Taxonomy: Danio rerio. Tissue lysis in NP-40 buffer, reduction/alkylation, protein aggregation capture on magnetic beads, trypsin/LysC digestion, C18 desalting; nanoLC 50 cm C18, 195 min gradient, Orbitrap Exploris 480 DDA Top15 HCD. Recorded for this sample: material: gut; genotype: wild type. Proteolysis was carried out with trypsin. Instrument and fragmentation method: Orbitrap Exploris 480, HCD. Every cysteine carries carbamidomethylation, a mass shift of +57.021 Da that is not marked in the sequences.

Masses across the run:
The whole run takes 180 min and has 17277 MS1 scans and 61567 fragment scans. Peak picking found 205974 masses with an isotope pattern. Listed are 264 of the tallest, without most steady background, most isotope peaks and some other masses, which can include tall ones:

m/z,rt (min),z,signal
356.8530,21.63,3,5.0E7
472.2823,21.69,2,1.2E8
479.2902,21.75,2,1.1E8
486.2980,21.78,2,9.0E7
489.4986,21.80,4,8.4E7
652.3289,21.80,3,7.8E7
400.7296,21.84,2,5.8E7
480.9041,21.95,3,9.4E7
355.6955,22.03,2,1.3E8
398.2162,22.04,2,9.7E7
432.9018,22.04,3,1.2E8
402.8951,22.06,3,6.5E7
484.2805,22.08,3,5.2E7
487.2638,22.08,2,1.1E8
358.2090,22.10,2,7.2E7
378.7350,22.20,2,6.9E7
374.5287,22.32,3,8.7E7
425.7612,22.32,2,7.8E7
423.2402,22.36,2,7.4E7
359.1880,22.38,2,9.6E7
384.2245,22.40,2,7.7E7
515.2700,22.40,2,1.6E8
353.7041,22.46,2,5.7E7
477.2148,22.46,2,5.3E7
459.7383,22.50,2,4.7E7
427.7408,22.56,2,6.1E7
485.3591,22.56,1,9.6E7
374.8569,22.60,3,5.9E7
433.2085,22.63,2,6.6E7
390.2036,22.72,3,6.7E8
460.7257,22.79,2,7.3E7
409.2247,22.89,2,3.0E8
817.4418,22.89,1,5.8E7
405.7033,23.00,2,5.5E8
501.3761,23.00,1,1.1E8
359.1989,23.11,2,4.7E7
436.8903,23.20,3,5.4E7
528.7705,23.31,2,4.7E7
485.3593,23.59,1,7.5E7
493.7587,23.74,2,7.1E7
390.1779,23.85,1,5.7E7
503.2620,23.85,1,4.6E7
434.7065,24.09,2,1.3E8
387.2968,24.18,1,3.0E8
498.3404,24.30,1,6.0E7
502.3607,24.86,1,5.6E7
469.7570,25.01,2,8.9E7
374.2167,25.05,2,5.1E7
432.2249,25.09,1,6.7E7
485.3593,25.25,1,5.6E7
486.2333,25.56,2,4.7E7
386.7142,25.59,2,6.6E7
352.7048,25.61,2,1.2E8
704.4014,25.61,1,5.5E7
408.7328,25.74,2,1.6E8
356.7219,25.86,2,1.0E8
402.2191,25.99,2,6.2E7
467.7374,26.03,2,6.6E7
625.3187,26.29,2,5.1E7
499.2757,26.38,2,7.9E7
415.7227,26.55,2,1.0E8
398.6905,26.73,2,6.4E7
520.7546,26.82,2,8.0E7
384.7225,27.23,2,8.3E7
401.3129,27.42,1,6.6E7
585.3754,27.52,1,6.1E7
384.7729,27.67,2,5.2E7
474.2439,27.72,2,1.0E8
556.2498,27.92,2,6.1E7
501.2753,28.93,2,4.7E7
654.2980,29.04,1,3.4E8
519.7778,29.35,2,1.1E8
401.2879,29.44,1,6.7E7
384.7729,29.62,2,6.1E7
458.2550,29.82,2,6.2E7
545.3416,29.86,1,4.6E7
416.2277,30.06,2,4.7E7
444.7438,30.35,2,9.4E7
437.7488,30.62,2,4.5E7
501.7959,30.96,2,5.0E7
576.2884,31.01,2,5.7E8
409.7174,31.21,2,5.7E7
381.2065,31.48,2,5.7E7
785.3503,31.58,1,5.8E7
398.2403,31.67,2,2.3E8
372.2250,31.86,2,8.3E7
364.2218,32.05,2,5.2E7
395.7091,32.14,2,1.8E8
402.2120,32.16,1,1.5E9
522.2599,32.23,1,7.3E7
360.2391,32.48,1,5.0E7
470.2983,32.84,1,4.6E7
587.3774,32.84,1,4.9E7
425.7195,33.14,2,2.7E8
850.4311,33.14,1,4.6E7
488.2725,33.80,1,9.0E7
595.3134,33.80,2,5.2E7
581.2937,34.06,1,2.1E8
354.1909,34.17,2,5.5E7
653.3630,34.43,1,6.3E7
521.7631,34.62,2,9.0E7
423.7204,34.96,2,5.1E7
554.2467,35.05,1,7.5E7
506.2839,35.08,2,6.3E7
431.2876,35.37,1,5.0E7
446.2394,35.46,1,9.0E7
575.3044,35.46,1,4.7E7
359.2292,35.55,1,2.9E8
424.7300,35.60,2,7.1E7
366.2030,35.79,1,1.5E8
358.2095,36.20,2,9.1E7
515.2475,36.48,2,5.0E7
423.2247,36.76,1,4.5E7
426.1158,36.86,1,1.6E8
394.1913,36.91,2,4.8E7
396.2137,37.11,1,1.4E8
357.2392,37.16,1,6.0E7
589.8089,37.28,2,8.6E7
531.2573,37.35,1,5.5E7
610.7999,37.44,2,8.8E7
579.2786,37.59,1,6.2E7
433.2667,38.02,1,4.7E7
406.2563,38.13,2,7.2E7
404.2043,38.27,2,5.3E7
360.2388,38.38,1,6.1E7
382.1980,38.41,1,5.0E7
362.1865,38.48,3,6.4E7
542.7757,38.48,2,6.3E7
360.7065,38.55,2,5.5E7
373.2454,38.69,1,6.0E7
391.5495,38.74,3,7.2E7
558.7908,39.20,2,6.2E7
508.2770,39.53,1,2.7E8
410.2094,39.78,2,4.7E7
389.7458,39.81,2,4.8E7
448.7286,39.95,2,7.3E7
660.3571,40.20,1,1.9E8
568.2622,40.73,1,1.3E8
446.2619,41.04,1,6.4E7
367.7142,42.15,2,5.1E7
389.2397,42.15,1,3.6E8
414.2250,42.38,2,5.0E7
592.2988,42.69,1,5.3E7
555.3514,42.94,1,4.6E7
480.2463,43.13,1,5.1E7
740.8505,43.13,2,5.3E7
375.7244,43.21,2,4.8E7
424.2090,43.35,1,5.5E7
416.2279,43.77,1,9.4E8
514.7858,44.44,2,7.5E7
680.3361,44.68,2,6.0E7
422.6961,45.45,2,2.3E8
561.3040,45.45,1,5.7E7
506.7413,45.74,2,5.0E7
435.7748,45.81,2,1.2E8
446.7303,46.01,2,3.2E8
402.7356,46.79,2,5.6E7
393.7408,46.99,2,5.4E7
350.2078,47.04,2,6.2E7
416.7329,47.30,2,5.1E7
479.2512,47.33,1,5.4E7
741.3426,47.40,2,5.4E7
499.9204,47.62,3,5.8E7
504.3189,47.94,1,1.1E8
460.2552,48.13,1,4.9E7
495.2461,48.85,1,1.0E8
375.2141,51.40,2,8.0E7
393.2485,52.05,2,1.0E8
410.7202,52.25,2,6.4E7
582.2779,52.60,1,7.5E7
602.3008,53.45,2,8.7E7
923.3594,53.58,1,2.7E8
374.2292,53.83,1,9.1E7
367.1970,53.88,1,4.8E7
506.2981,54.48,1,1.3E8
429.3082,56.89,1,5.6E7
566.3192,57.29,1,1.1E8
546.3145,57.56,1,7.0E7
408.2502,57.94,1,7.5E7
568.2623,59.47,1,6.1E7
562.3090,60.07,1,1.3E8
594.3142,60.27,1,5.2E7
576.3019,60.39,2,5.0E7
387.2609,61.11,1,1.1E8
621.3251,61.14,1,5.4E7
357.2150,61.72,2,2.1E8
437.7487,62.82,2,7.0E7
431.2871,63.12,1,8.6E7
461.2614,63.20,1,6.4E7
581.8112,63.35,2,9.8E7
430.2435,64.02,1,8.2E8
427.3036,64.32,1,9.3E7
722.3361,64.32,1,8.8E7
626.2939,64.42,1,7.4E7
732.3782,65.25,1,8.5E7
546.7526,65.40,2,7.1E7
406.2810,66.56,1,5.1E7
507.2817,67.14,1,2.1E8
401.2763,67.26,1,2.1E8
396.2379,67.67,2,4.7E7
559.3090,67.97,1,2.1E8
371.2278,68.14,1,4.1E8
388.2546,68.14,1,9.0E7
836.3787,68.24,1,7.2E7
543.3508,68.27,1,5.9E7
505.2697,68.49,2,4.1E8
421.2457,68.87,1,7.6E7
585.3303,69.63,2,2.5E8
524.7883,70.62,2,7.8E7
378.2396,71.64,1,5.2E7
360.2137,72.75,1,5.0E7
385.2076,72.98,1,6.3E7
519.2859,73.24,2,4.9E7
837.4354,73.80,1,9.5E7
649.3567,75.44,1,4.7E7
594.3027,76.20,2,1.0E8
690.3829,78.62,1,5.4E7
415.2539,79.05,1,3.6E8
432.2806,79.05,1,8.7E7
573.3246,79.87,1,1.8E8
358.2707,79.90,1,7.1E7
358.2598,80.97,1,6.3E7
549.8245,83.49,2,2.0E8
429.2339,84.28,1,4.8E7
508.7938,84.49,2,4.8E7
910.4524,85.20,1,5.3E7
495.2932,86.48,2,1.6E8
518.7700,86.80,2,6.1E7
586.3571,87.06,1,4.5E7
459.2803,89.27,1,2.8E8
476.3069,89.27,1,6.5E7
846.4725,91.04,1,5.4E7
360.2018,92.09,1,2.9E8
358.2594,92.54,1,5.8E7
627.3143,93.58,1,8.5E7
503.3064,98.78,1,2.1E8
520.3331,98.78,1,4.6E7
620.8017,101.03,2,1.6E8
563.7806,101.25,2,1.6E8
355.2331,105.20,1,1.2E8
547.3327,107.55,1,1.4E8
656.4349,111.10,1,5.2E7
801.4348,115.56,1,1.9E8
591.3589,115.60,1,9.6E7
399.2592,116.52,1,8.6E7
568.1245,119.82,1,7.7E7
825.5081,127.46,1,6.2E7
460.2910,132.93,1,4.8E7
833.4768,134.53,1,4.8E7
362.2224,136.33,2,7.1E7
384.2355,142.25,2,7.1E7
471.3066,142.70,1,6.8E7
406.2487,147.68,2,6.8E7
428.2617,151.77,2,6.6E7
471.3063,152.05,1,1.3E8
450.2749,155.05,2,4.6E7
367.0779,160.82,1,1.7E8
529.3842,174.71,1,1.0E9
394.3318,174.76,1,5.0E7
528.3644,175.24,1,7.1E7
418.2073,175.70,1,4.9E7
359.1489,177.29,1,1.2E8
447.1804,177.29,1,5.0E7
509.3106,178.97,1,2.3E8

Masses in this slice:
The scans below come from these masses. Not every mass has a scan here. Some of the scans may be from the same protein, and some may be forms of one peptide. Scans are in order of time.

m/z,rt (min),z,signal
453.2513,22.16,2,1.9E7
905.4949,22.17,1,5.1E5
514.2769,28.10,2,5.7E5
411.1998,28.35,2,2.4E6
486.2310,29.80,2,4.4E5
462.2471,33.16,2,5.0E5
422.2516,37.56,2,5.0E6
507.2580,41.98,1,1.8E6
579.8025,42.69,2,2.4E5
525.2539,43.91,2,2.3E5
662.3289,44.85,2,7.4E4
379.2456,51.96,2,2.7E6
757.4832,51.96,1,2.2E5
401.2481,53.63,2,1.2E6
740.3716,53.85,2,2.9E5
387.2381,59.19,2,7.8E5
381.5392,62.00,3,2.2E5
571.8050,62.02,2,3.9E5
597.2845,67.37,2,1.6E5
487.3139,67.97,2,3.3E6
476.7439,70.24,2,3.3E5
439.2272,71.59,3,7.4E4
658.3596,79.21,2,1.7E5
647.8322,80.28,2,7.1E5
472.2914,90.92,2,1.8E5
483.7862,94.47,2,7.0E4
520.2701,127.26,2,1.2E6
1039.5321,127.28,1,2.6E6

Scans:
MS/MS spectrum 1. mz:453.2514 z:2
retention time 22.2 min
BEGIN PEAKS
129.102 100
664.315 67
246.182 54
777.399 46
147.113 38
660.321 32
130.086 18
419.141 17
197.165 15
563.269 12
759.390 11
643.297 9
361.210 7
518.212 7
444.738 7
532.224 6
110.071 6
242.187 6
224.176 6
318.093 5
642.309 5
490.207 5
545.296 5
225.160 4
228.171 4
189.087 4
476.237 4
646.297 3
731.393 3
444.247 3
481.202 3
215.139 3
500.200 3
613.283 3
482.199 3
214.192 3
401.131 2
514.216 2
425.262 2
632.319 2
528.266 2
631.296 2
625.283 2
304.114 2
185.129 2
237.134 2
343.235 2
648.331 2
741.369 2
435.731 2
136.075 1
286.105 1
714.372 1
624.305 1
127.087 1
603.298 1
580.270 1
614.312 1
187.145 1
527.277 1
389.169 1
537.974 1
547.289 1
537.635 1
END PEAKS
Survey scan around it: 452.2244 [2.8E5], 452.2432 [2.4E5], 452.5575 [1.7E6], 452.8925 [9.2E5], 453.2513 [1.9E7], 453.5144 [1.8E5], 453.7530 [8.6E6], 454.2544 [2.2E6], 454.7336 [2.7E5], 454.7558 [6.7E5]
Plausible peptides: {"KLTSDDVK": 0.99}
From: Small ribosomal subunit protein uS15 (rps13, Q6IMW6)
Assignments: 129.10 = y1-H2O; 130.09 = y1-NH3; 147.11 = y1; 187.15 = internal LT-CO; 189.09 = internal TS; 214.19 = a2; 215.14 = internal LT; 224.18 = b2-H2O; 225.16 = b2-NH3; 228.17 = y2-H2O; 242.19 = b2; 246.18 = y2; 286.11 = internal TSD-H2O; 304.11 = internal TSD; 318.09 = internal SDD; 343.24 = b3; 361.21 = y3; 419.14 = internal TSDD; 444.25 = precursor-H2O²⁺; 444.74 = precursor-NH3²⁺; 476.24 = y4; 528.27 = b5-NH3; 545.30 = b5; 563.27 = y5; 642.31 = b6-H2O; 643.30 = b6-NH3; 660.32 = b6; 664.32 = y6; 731.39 = a7; 759.39 = b7; 777.40 = y7

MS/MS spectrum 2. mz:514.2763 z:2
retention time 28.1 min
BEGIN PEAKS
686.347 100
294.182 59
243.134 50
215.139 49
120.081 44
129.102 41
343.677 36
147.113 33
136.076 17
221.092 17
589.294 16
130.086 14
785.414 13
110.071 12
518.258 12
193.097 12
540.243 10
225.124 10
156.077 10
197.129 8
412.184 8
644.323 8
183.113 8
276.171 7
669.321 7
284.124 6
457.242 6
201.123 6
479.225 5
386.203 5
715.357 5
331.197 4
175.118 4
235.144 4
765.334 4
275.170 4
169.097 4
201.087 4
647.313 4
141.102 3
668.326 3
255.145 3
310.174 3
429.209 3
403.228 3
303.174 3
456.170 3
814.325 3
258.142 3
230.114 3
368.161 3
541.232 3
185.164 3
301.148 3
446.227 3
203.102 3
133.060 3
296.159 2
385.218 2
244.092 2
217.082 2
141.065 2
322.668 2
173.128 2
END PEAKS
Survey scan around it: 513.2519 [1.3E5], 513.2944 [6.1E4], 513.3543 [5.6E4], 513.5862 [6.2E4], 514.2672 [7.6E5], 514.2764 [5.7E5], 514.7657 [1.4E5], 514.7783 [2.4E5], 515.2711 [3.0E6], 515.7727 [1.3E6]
Plausible peptides: {"ELVPADQQK": 0.99}
From: a variant or close relative of Unconventional myosin-VIIb isoform X1 (myo7ba, A0AB32TRG3)
Assignments: 129.10 = y1-H2O; 130.09 = y1-NH3; 141.10 = internal PA-CO; 147.11 = y1; 169.10 = internal PA; 197.13 = internal VP; 215.14 = a2; 225.12 = b2-H2O; 243.13 = b2; 244.09 = internal DQ; 258.14 = y2-NH3; 275.17 = y2; 284.12 = internal PAD; 343.68 = y6²⁺; 385.22 = y3-H2O; 386.20 = y3-NH3; 403.23 = y3; 412.18 = internal PADQ; 518.26 = y4; 540.24 = internal PADQQ; 589.29 = y5; 669.32 = y6-NH3; 686.35 = y6; 785.41 = y7

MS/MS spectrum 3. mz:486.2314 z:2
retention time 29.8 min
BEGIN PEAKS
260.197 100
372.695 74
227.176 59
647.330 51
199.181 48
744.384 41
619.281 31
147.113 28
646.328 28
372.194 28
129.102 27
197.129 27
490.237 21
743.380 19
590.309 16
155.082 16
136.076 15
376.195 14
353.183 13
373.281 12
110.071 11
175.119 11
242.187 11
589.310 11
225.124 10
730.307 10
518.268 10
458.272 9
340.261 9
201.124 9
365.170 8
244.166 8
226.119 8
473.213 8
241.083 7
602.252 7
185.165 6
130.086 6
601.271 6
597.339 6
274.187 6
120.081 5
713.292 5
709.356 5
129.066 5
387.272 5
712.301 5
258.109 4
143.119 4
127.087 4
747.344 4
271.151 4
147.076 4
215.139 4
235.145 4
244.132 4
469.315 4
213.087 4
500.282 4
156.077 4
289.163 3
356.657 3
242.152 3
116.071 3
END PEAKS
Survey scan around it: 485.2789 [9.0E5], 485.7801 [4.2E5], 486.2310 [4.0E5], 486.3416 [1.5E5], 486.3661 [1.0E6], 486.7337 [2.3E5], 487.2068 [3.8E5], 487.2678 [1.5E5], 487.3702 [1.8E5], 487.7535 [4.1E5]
Plausible peptides: {"[-17.0265]-QLQENSNR": 0.99}
From: Unconventional myosin-VIIb isoform X1 (myo7ba, A0AB32TRG3)
Assignments: 175.12 = y1; 197.13 = a2; 225.12 = b2; 271.15 = y2-H2O; 289.16 = y2; 353.18 = b3; 365.17 = y6-H2O²⁺; 376.20 = y3; 473.21 = y4-NH3; 490.24 = y4; 601.27 = y5-H2O; 602.25 = y5-NH3; 619.28 = y5; 730.31 = y6-NH3; 747.34 = y6

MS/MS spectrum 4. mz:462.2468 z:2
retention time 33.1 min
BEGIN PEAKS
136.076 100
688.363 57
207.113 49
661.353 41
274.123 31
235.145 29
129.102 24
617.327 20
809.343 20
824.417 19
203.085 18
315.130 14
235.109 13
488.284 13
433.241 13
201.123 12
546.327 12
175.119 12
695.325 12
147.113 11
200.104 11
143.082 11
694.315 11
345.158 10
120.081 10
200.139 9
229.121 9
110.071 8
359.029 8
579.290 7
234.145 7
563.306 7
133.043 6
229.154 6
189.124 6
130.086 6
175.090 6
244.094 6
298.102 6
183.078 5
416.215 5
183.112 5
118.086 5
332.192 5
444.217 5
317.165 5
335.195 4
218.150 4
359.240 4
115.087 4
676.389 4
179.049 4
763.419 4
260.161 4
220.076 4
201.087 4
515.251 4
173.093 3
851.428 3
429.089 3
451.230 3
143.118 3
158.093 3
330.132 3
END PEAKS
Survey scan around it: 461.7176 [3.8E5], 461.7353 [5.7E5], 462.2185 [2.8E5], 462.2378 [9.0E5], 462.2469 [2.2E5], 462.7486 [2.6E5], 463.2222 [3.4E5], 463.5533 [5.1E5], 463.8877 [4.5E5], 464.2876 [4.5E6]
Plausible peptides: {"VYDITNAK": 0.99}
From: small monomeric GTPase (rab10, Q6DGV5)
Assignments: 129.10 = y1-H2O; 130.09 = y1-NH3; 136.08 = imm(Y); 147.11 = y1; 200.14 = y2-H2O; 201.12 = y2-NH3; 218.15 = y2; 235.15 = a2; 332.19 = y3; 416.22 = y4-NH3; 433.24 = y4; 546.33 = y5; 661.35 = y6; 824.42 = y7

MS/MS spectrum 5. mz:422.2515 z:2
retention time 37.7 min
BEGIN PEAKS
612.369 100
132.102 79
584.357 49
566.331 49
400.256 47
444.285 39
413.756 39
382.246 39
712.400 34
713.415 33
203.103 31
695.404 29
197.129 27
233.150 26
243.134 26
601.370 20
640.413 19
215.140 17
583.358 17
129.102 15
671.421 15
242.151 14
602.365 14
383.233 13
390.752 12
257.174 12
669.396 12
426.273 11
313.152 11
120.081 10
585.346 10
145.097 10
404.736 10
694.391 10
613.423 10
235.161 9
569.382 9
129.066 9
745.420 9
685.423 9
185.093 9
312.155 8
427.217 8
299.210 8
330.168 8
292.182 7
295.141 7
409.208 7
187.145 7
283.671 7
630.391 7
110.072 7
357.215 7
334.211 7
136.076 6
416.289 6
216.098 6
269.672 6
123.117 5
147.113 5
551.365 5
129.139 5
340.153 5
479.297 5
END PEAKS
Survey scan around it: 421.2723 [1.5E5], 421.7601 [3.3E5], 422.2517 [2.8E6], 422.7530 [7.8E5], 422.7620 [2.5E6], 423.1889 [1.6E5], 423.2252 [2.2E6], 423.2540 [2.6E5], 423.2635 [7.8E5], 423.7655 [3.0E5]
Plausible peptides: {"KGLTPSQI": 0.40}
From: Small ribosomal subunit protein uS15 (rps13, Q6IMW6), if the peptide is right
Assignments: 132.10 = y1; 242.15 = y2-H2O; 243.13 = y2-NH3; 283.67 = b6-H2O²⁺; 295.14 = internal PSQ-H2O; 299.21 = b3; 313.15 = internal PSQ; 330.17 = y3-NH3; 382.25 = b4-H2O; 383.23 = b4-NH3; 400.26 = b4; 427.22 = y4-NH3; 479.30 = b5-H2O; 566.33 = b6-H2O; 694.39 = b7-H2O; 712.40 = b7

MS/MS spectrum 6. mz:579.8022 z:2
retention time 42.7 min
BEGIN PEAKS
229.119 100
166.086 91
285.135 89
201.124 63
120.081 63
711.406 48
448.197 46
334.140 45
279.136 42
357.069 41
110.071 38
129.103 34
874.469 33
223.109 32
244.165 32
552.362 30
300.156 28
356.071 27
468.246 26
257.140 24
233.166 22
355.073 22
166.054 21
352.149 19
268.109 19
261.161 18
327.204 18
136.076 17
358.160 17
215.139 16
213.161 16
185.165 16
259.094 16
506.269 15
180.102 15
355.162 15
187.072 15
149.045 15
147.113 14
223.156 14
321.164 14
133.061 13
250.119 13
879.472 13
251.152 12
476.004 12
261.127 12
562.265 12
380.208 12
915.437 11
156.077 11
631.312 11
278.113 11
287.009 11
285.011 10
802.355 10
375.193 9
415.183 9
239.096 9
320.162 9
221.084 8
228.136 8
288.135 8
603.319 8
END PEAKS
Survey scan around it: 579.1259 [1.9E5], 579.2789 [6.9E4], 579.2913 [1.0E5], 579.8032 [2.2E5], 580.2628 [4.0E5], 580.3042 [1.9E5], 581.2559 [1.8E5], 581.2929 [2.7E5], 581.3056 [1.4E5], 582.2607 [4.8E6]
Plausible peptides: {"FHYPQELPK": 0.99}
From: Unconventional myosin-VIIb isoform X1 (myo7ba, A0AB32TRG3)
Assignments: 110.07 = imm(H); 120.08 = imm(F); 129.10 = y1-H2O; 136.08 = imm(Y); 147.11 = y1; 244.17 = y2; 257.14 = a2; 285.14 = b2; 355.16 = internal PQE; 448.20 = b3; 468.25 = internal PQEL; 506.27 = y8²⁺; 711.41 = y6; 802.36 = b6; 874.47 = y7; 915.44 = b7

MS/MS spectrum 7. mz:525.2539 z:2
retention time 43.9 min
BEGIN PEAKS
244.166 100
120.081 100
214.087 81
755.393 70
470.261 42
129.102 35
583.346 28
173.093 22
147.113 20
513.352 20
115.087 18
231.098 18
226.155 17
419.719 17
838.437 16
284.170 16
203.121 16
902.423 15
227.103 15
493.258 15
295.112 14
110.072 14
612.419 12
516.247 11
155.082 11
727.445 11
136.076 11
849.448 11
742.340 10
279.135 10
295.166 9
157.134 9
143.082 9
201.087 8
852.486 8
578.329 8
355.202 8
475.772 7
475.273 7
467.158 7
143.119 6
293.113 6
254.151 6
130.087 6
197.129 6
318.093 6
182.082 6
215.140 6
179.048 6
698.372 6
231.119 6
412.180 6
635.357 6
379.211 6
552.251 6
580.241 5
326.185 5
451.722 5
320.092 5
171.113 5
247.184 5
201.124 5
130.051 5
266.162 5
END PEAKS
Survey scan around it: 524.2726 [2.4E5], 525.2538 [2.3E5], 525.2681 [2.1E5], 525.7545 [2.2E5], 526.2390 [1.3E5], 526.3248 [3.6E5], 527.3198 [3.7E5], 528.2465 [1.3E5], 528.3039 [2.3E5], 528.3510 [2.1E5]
Plausible peptides: {"FM[+15.9949]GDLPEPK": 0.99}
From: Unconventional myosin-VIIb isoform X1 (myo7ba, A0AB32TRG3)
Assignments: 120.08 = imm(F); 129.10 = y1-H2O; 130.09 = y1-NH3; 147.11 = y1; 226.16 = y2-H2O; 227.10 = internal PE; 244.17 = y2; 295.11 = b2; 320.09 = internal M[+15.9949]GD; 355.20 = y3-H2O; 419.72 = y8-CH4SO²⁺; 451.72 = y8²⁺; 467.16 = b4; 470.26 = y4; 516.25 = precursor-H2O²⁺; 552.25 = a5; 580.24 = b5; 583.35 = y5; 698.37 = y6; 742.34 = b7-CH4SO; 755.39 = y7; 838.44 = y8-CH4SO; 902.42 = y8

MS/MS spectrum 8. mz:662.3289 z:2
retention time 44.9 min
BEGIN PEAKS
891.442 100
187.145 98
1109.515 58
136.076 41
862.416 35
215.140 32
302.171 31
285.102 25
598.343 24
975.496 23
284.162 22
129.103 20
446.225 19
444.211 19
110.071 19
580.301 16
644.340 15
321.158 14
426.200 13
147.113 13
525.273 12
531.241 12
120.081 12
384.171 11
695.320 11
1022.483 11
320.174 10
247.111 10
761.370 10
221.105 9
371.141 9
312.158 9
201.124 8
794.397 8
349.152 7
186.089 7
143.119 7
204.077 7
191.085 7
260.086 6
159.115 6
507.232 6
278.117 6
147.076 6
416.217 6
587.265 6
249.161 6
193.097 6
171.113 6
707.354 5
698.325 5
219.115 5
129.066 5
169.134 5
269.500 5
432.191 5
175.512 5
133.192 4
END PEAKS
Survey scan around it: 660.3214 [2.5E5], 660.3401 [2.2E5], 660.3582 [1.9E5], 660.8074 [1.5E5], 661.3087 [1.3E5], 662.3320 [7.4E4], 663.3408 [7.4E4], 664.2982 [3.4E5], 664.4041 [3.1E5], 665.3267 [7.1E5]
Plausible peptides: {"TISMPVDSASTSK": 0.99}
From: Unconventional myosin-VIIb isoform X1 (myo7ba, A0AB32TRG3)
Assignments: 129.10 = y1-H2O; 147.11 = y1; 187.15 = a2; 201.12 = internal IS; 215.14 = b2; 284.16 = b3-H2O; 302.17 = b3; 312.16 = internal PVD; 446.23 = y9²⁺; 580.30 = y6; 695.32 = y7; 794.40 = y8; 891.44 = y9; 1022.48 = y10; 1109.52 = y11

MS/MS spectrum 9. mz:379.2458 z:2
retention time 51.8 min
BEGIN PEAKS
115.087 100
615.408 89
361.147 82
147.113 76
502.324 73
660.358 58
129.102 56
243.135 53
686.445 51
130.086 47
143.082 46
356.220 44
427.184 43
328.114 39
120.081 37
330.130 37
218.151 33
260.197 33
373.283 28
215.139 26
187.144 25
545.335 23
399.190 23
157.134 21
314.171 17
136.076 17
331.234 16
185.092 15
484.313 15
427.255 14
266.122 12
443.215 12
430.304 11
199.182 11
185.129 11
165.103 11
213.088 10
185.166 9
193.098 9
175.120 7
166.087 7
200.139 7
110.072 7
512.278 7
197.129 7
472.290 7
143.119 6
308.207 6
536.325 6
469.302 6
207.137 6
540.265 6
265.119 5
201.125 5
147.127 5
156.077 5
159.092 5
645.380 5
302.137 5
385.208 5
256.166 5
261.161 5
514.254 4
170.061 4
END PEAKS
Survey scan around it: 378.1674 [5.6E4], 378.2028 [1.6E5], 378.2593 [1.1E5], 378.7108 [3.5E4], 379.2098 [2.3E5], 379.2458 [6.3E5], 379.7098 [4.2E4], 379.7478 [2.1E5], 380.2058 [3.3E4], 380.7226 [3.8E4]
Plausible peptides: {"AAIELIK": 0.99}
From: Adenine phosphoribosyltransferase (aprt, Q6PEI8)
Assignments: 115.09 = a2; 129.10 = y1-H2O; 130.09 = y1-NH3; 143.08 = b2; 147.11 = y1; 256.17 = b3; 260.20 = y2; 308.21 = y5²⁺; 314.17 = internal AIE; 356.22 = internal IEL; 373.28 = y3; 385.21 = b4; 427.26 = internal AIEL; 469.30 = internal IELI; 484.31 = y4-H2O; 502.32 = y4; 615.41 = y5; 686.45 = y6

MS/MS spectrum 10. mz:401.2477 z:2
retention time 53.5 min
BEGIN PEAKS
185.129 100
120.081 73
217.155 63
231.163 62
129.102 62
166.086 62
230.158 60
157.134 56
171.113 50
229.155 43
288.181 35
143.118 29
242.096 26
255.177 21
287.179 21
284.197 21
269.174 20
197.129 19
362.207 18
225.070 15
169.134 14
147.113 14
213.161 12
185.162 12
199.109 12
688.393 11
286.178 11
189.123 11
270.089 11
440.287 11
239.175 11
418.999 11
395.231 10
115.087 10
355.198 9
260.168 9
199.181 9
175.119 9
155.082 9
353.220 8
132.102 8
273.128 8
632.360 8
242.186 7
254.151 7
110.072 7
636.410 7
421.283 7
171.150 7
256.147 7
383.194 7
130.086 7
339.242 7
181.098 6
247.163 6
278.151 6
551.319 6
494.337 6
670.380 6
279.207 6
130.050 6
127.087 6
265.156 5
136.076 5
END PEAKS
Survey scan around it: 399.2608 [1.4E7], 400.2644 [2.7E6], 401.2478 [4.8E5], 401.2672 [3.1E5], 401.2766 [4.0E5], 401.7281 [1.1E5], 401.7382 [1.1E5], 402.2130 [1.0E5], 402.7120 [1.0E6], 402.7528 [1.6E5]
Plausible peptides: {"LKPTPVF": 0.98}
From: Adenine phosphoribosyltransferase (aprt, Q6PEI8)
Assignments: 120.08 = imm(F); 166.09 = y1; 242.19 = b2; 260.17 = b5-H2O²⁺; 265.16 = y2; 269.17 = b5²⁺; 339.24 = b3; 362.21 = y3; 440.29 = b4; 636.41 = b6; 688.39 = y6

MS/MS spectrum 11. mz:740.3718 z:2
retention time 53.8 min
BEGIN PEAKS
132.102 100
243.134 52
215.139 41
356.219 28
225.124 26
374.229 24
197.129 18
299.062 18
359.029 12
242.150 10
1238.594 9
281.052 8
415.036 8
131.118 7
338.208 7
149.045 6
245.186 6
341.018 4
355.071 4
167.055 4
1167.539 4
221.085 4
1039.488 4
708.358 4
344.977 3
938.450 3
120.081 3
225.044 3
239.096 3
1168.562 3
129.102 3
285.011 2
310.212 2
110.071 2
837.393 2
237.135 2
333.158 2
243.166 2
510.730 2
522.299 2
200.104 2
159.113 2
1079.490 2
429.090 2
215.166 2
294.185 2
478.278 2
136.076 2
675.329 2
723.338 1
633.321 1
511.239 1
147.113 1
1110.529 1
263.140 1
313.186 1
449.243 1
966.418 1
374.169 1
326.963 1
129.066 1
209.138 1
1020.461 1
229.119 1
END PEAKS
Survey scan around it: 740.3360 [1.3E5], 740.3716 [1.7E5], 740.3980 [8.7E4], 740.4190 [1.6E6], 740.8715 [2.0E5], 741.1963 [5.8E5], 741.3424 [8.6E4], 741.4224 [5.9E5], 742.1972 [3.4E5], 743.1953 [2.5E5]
Plausible peptides: {"LQAGATTEGEEVFK": 0.99}
From: Small ribosomal subunit protein mS29 (dap3, A5PLH1)
Assignments: 120.08 = imm(F); 129.10 = y1-H2O; 147.11 = y1; 225.12 = b2-NH3; 242.15 = b2; 294.19 = y2; 313.19 = b3; 511.24 = y9-H2O²⁺; 522.30 = y4; 633.32 = y5-H2O; 708.36 = y6; 837.39 = y7; 938.45 = y8; 1039.49 = y9; 1110.53 = y10; 1167.54 = y11; 1168.56 = b12-H2O; 1238.59 = y12

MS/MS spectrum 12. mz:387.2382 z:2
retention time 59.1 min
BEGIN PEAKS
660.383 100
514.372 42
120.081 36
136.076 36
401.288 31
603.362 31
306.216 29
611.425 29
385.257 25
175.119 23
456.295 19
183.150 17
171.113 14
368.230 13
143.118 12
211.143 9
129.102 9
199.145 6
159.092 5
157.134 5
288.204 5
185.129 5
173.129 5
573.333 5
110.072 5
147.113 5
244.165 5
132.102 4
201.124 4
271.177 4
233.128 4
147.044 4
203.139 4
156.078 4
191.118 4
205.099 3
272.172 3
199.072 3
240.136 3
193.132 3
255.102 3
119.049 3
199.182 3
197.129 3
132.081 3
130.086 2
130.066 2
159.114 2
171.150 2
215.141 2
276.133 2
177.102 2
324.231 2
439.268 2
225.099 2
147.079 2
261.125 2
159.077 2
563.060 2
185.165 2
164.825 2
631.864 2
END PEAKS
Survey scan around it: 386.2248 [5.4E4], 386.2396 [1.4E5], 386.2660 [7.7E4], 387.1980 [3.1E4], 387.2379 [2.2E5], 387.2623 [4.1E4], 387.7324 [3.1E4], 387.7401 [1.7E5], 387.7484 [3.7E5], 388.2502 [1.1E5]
Plausible peptides: {"IGFAPIR": 0.99}
From: Adenine phosphoribosyltransferase (aprt, Q6PEI8)
Assignments: 120.08 = imm(F); 143.12 = a2; 171.11 = b2; 175.12 = y1; 177.10 = internal GF-CO; 183.15 = internal PI-CO; 205.10 = internal GF; 211.14 = internal PI; 271.18 = y2-NH3; 276.13 = internal GFA; 288.20 = y2; 368.23 = y3-NH3; 385.26 = y3; 439.27 = y4-NH3; 456.30 = y4; 603.36 = y5; 660.38 = y6

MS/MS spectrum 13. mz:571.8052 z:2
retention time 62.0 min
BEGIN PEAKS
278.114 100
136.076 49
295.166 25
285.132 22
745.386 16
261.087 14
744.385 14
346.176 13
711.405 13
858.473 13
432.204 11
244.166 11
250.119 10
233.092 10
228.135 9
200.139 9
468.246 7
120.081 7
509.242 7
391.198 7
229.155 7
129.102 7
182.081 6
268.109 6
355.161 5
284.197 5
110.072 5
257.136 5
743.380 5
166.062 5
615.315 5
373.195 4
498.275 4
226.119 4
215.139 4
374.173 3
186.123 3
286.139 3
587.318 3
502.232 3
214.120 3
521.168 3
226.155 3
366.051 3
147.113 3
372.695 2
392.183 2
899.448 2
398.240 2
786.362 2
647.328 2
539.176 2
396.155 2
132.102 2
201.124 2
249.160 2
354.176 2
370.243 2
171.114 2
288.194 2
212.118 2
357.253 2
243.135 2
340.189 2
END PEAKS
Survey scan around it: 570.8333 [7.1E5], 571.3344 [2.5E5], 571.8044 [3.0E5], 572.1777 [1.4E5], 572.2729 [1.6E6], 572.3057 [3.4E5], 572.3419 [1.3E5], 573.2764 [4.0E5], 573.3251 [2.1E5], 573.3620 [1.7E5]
Plausible peptides: {"FHFPQELPK": 0.99}
From: a variant or close relative of Unconventional myosin-VIIb isoform X1 (myo7ba, A0AB32TRG3)
Assignments: 110.07 = imm(H); 120.08 = imm(F); 129.10 = y1-H2O; 147.11 = y1; 226.16 = y2-H2O; 244.17 = y2; 257.14 = a2; 285.13 = b2; 357.25 = y3; 432.20 = b3; 498.28 = y8²⁺; 711.41 = y6; 786.36 = b6; 858.47 = y7; 899.45 = b7

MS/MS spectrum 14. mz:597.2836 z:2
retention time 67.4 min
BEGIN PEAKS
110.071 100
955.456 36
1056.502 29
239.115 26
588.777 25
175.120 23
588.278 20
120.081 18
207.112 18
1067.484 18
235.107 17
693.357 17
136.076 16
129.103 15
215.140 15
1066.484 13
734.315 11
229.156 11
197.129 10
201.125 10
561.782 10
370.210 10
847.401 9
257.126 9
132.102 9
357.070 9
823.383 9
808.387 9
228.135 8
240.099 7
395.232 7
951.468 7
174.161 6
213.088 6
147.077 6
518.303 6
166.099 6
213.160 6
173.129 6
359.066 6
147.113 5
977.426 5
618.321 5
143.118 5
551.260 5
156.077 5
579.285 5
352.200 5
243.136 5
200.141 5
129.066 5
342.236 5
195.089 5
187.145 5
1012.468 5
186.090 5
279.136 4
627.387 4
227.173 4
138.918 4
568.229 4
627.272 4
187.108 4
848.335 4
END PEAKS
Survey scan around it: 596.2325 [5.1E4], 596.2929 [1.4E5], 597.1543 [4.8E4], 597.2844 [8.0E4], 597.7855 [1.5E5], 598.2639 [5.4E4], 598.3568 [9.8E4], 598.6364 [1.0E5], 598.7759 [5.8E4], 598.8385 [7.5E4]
Plausible peptides: {"HTFDEFLER": 0.99}
From: Unconventional myosin-VIIb isoform X1 (myo7ba, A0AB32TRG3)
Assignments: 110.07 = imm(H); 120.08 = imm(F); 175.12 = y1; 215.14 = internal LE-CO; 239.12 = b2; 243.14 = internal LE; 588.28 = precursor-H2O²⁺; 588.78 = precursor-NH3²⁺; 693.36 = y5; 808.39 = y6; 955.46 = y7; 1056.50 = y8

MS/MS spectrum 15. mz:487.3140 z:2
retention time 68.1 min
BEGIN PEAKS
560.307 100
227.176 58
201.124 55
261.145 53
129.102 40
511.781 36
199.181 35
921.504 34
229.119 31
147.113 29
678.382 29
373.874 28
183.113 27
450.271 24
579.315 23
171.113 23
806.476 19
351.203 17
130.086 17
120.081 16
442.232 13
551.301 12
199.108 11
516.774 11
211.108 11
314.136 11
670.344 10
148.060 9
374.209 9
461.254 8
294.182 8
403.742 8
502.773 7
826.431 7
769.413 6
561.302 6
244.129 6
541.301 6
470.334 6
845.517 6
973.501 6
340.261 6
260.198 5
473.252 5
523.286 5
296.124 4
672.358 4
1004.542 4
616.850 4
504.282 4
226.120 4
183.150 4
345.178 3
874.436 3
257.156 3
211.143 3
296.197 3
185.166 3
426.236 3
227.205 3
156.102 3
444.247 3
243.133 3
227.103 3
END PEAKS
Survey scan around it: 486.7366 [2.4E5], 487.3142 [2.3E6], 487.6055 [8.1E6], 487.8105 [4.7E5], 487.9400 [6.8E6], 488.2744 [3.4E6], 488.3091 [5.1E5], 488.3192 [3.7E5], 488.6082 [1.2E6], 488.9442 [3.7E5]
Plausible peptides: {"KDIFPILK": 0.75}
From: Adenine phosphoribosyltransferase (aprt, Q6PEI8), if the peptide is right
Assignments: 120.08 = imm(F); 129.10 = y1-H2O; 130.09 = y1-NH3; 147.11 = y1; 226.12 = b2-H2O; 227.10 = b2-NH3; 244.13 = b2; 260.20 = y2; 470.33 = y4; 504.28 = b4; 845.52 = y7

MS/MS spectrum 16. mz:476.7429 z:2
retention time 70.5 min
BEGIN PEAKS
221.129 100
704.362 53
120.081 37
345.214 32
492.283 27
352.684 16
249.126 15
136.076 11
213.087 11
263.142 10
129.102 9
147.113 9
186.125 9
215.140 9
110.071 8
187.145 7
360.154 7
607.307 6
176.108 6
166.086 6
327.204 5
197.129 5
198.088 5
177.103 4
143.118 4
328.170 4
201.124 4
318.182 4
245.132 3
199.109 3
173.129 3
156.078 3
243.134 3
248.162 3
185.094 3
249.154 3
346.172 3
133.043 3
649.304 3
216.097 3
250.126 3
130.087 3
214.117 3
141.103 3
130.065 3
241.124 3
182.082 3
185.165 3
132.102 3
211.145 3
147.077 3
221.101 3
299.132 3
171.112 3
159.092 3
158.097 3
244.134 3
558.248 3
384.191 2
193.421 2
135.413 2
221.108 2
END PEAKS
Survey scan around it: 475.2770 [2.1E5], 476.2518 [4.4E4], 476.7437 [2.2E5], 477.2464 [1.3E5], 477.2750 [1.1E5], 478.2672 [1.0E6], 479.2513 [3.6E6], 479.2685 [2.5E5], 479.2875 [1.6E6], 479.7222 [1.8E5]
Plausible peptides: {"TFPDFPTK": 0.90}
From: Adenine phosphoribosyltransferase (aprt, Q6PEI8)
Assignments: 120.08 = imm(F); 129.10 = y1-H2O; 130.09 = y1-NH3; 147.11 = y1; 171.11 = internal PT-CO; 185.09 = internal PD-CO; 199.11 = internal PT; 213.09 = internal PD; 221.13 = a2; 248.16 = y2; 249.13 = b2; 318.18 = a3; 327.20 = y3-H2O; 328.17 = b3-H2O; 345.21 = y3; 346.17 = b3; 352.68 = y6²⁺; 360.15 = internal FPD; 492.28 = y4; 607.31 = y5; 704.36 = y6

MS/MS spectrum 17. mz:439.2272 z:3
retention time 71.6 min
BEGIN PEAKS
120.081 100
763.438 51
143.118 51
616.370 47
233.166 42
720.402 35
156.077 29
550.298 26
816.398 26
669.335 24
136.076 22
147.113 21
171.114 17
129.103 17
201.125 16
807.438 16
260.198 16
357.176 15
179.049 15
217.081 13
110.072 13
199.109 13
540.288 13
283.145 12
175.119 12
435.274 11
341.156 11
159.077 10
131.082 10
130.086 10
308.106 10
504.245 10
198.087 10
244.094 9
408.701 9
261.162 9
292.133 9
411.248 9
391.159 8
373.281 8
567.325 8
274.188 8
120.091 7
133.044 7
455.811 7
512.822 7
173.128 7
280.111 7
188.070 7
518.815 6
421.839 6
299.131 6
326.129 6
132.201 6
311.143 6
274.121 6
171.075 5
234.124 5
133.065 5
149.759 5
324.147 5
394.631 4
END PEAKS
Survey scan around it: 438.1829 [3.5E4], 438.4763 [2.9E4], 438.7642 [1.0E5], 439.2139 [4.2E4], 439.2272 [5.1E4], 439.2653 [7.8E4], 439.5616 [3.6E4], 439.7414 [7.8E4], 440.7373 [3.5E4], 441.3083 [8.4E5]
Plausible peptides: {"AVTDLFEEHVR": 0.99}
From: Adenine phosphoribosyltransferase (aprt, Q6PEI8)
Assignments: 110.07 = imm(H); 120.08 = imm(F); 143.12 = a2; 171.11 = b2; 175.12 = y1; 274.19 = y2; 408.70 = y6²⁺; 411.25 = y3; 540.29 = y4; 669.34 = y5; 816.40 = y6

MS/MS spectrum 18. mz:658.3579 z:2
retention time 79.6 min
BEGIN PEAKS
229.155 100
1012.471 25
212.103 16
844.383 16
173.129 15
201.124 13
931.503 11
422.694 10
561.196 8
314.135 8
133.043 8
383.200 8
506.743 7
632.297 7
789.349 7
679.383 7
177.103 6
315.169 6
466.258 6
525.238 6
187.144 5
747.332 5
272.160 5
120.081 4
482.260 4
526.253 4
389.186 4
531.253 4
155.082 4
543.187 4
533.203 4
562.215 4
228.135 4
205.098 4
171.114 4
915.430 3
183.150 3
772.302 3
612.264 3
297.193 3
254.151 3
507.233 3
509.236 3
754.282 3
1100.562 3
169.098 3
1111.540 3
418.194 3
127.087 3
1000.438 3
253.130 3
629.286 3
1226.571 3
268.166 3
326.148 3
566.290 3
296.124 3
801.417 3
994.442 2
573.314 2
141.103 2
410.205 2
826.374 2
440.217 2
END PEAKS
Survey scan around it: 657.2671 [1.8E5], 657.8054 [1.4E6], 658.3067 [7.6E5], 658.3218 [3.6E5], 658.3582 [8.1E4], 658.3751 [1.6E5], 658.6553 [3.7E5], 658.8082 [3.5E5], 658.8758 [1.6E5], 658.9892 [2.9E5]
Plausible peptides: {"TLGELIDQGVNR picked at isotope +1": 0.45}
From: Small ribosomal subunit protein mS29 (dap3, A5PLH1), if the peptide is right
Assignments: 187.14 = a2; 254.15 = b3-H2O; 272.16 = b3; 573.31 = y5; 801.42 = y7; 1100.56 = y10

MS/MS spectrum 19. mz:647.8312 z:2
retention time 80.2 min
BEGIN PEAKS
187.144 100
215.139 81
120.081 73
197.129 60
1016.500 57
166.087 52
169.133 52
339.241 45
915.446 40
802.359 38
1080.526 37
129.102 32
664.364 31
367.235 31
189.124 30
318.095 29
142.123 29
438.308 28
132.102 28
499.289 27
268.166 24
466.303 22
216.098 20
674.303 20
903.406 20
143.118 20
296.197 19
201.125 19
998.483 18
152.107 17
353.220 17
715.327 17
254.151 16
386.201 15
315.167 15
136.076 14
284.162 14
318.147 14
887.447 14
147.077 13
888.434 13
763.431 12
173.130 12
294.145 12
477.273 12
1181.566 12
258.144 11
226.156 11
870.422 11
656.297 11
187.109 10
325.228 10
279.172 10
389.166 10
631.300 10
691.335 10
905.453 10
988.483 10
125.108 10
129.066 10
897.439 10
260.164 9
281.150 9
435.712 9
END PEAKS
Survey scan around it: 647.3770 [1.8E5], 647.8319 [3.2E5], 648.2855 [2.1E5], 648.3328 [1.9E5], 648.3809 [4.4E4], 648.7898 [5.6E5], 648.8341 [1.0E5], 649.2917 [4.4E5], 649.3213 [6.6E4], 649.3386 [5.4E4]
Plausible peptides: {"LTSDDVKEQIF": 0.99}
From: Small ribosomal subunit protein uS15 (rps13, Q6IMW6)
Assignments: 120.08 = imm(F); 166.09 = y1; 187.14 = a2; 197.13 = b2-H2O; 215.14 = b2; 258.14 = internal KE; 279.17 = y2; 284.16 = b3-H2O; 318.10 = internal SDD; 435.71 = b8-H2O²⁺; 499.29 = internal KEQI; 631.30 = b6; 664.36 = y5; 763.43 = y6; 870.42 = b8-H2O; 888.43 = b8; 998.48 = b9-H2O; 1016.50 = b9; 1080.53 = y9; 1181.57 = y10

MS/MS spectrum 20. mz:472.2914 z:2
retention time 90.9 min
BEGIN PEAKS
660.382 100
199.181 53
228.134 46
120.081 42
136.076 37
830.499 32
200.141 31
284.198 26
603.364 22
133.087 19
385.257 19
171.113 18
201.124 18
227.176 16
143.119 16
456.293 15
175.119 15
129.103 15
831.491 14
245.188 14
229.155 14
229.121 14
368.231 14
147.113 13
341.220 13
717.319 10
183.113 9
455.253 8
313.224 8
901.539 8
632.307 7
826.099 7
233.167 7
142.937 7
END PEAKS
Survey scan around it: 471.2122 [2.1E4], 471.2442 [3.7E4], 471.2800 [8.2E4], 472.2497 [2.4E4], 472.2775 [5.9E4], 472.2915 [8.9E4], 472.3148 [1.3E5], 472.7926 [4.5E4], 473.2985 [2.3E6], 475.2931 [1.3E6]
Compared with scan 12, this peptide measures about 170.11 Da heavier. Shared peaks include scan 12's b2, y1, y3, y4, y5 and y6.
Plausible peptides: {"LGIGFAPIR": 0.99}
From: Adenine phosphoribosyltransferase (aprt, Q6PEI8)
Assignments: 120.08 = imm(F); 143.12 = a2; 171.11 = b2; 175.12 = y1; 228.13 = internal GIG; 284.20 = b3; 313.22 = a4; 341.22 = b4; 368.23 = y3-NH3; 385.26 = y3; 456.29 = y4; 603.36 = y5; 660.38 = y6; 830.50 = y8

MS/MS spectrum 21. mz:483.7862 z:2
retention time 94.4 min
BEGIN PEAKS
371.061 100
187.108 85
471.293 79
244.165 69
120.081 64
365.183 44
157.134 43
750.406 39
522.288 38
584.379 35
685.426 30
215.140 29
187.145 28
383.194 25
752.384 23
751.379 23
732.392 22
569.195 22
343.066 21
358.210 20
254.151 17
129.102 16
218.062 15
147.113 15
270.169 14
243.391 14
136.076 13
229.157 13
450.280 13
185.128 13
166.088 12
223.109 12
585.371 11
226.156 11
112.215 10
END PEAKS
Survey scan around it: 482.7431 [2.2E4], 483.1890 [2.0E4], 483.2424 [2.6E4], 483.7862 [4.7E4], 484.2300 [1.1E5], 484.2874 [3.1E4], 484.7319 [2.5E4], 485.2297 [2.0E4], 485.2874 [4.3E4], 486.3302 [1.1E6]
Plausible peptides: {"[-17.0265]-QGITIINPK": 0.98}
From: Unconventional myosin-VIIb isoform X1 (myo7ba, A0AB32TRG3)
Assignments: 129.10 = y1-H2O; 147.11 = y1; 226.16 = y2-H2O; 244.17 = y2; 254.15 = a3; 358.21 = y3; 365.18 = b4-H2O; 383.19 = b4; 471.29 = y4; 584.38 = y5; 685.43 = y6

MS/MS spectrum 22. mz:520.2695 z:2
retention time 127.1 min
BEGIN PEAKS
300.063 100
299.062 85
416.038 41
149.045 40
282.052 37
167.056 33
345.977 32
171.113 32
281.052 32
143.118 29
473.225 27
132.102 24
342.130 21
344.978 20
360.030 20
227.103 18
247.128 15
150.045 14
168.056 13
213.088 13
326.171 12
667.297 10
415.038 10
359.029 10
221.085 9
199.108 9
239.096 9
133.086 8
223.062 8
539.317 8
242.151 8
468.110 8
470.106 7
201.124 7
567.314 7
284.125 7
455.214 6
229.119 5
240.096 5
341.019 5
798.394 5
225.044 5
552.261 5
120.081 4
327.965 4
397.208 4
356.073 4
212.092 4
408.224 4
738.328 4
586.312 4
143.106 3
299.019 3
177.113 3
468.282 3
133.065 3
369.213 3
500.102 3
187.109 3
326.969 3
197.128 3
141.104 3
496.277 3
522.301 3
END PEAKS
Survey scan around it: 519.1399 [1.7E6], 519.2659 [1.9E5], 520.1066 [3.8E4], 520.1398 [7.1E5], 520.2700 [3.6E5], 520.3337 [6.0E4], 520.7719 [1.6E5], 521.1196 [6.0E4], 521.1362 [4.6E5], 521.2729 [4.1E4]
Plausible peptides: {"GLAPDLPEDL": 0.99}
From: Small ribosomal subunit protein uS15 (rps13, Q6IMW6)
Assignments: 132.10 = y1; 143.12 = a2; 171.11 = b2; 229.12 = y2-H2O; 242.15 = b3; 247.13 = y2; 455.21 = y4-H2O; 473.23 = y4; 539.32 = a6; 567.31 = b6; 586.31 = y5; 798.39 = y7

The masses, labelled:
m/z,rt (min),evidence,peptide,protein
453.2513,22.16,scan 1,KLTSDDVK,rps13
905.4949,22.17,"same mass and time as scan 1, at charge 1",KLTSDDVK,rps13
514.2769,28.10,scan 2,ELVPADQQK,a variant or close relative of myo7ba
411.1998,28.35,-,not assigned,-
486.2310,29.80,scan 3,[-17.0265]-QLQENSNR,myo7ba
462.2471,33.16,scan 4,VYDITNAK,rab10
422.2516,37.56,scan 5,KGLTPSQI (only a guess),"rps13, if the peptide is right"
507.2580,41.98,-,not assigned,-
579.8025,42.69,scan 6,FHYPQELPK,myo7ba
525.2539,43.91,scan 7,FM[+15.9949]GDLPEPK,myo7ba
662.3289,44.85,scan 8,TISMPVDSASTSK,myo7ba
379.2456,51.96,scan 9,AAIELIK,aprt
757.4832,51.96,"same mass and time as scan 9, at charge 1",AAIELIK,aprt
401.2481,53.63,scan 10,LKPTPVF,aprt
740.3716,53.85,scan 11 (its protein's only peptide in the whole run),LQAGATTEGEEVFK,dap3 (rests on one peptide)
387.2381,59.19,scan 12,IGFAPIR,aprt
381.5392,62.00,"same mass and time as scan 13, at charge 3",FHFPQELPK,a variant or close relative of myo7ba
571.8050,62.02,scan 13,FHFPQELPK,a variant or close relative of myo7ba
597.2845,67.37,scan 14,HTFDEFLER,myo7ba
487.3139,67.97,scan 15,KDIFPILK (uncertain),"aprt, if the peptide is right"
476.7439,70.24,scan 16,TFPDFPTK,aprt
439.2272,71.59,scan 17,AVTDLFEEHVR,aprt
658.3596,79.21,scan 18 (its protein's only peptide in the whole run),TLGELIDQGVNR picked at isotope +1 (only a guess),"dap3, if the peptide is right (rests on one peptide)"
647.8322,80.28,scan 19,LTSDDVKEQIF,rps13
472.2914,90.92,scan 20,LGIGFAPIR,aprt
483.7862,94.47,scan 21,[-17.0265]-QGITIINPK,myo7ba
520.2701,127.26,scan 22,GLAPDLPEDL,rps13
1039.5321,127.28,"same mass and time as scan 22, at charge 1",GLAPDLPEDL,rps13

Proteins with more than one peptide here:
- Scans 1, 19 and 22: 3 peptides of Small ribosomal subunit protein uS15 (rps13, Q6IMW6). These scans cover residues 27-38 and 79-88 of its 151 residues. Scan 5 may belong here too.
- Scans 2, 3, 6, 7, 8, 13, 14 and 21: 8 peptides of Unconventional myosin-VIIb isoform X1 (myo7ba, A0AB32TRG3) or of its close relatives.
- Scans 9, 10, 12, 16, 17 and 20: 6 peptides of Adenine phosphoribosyltransferase (aprt, Q6PEI8). These scans cover residues 14-21, 40-50, 77-85, 136-142 and 166-172 of its 177 residues. Scan 15 may belong here too.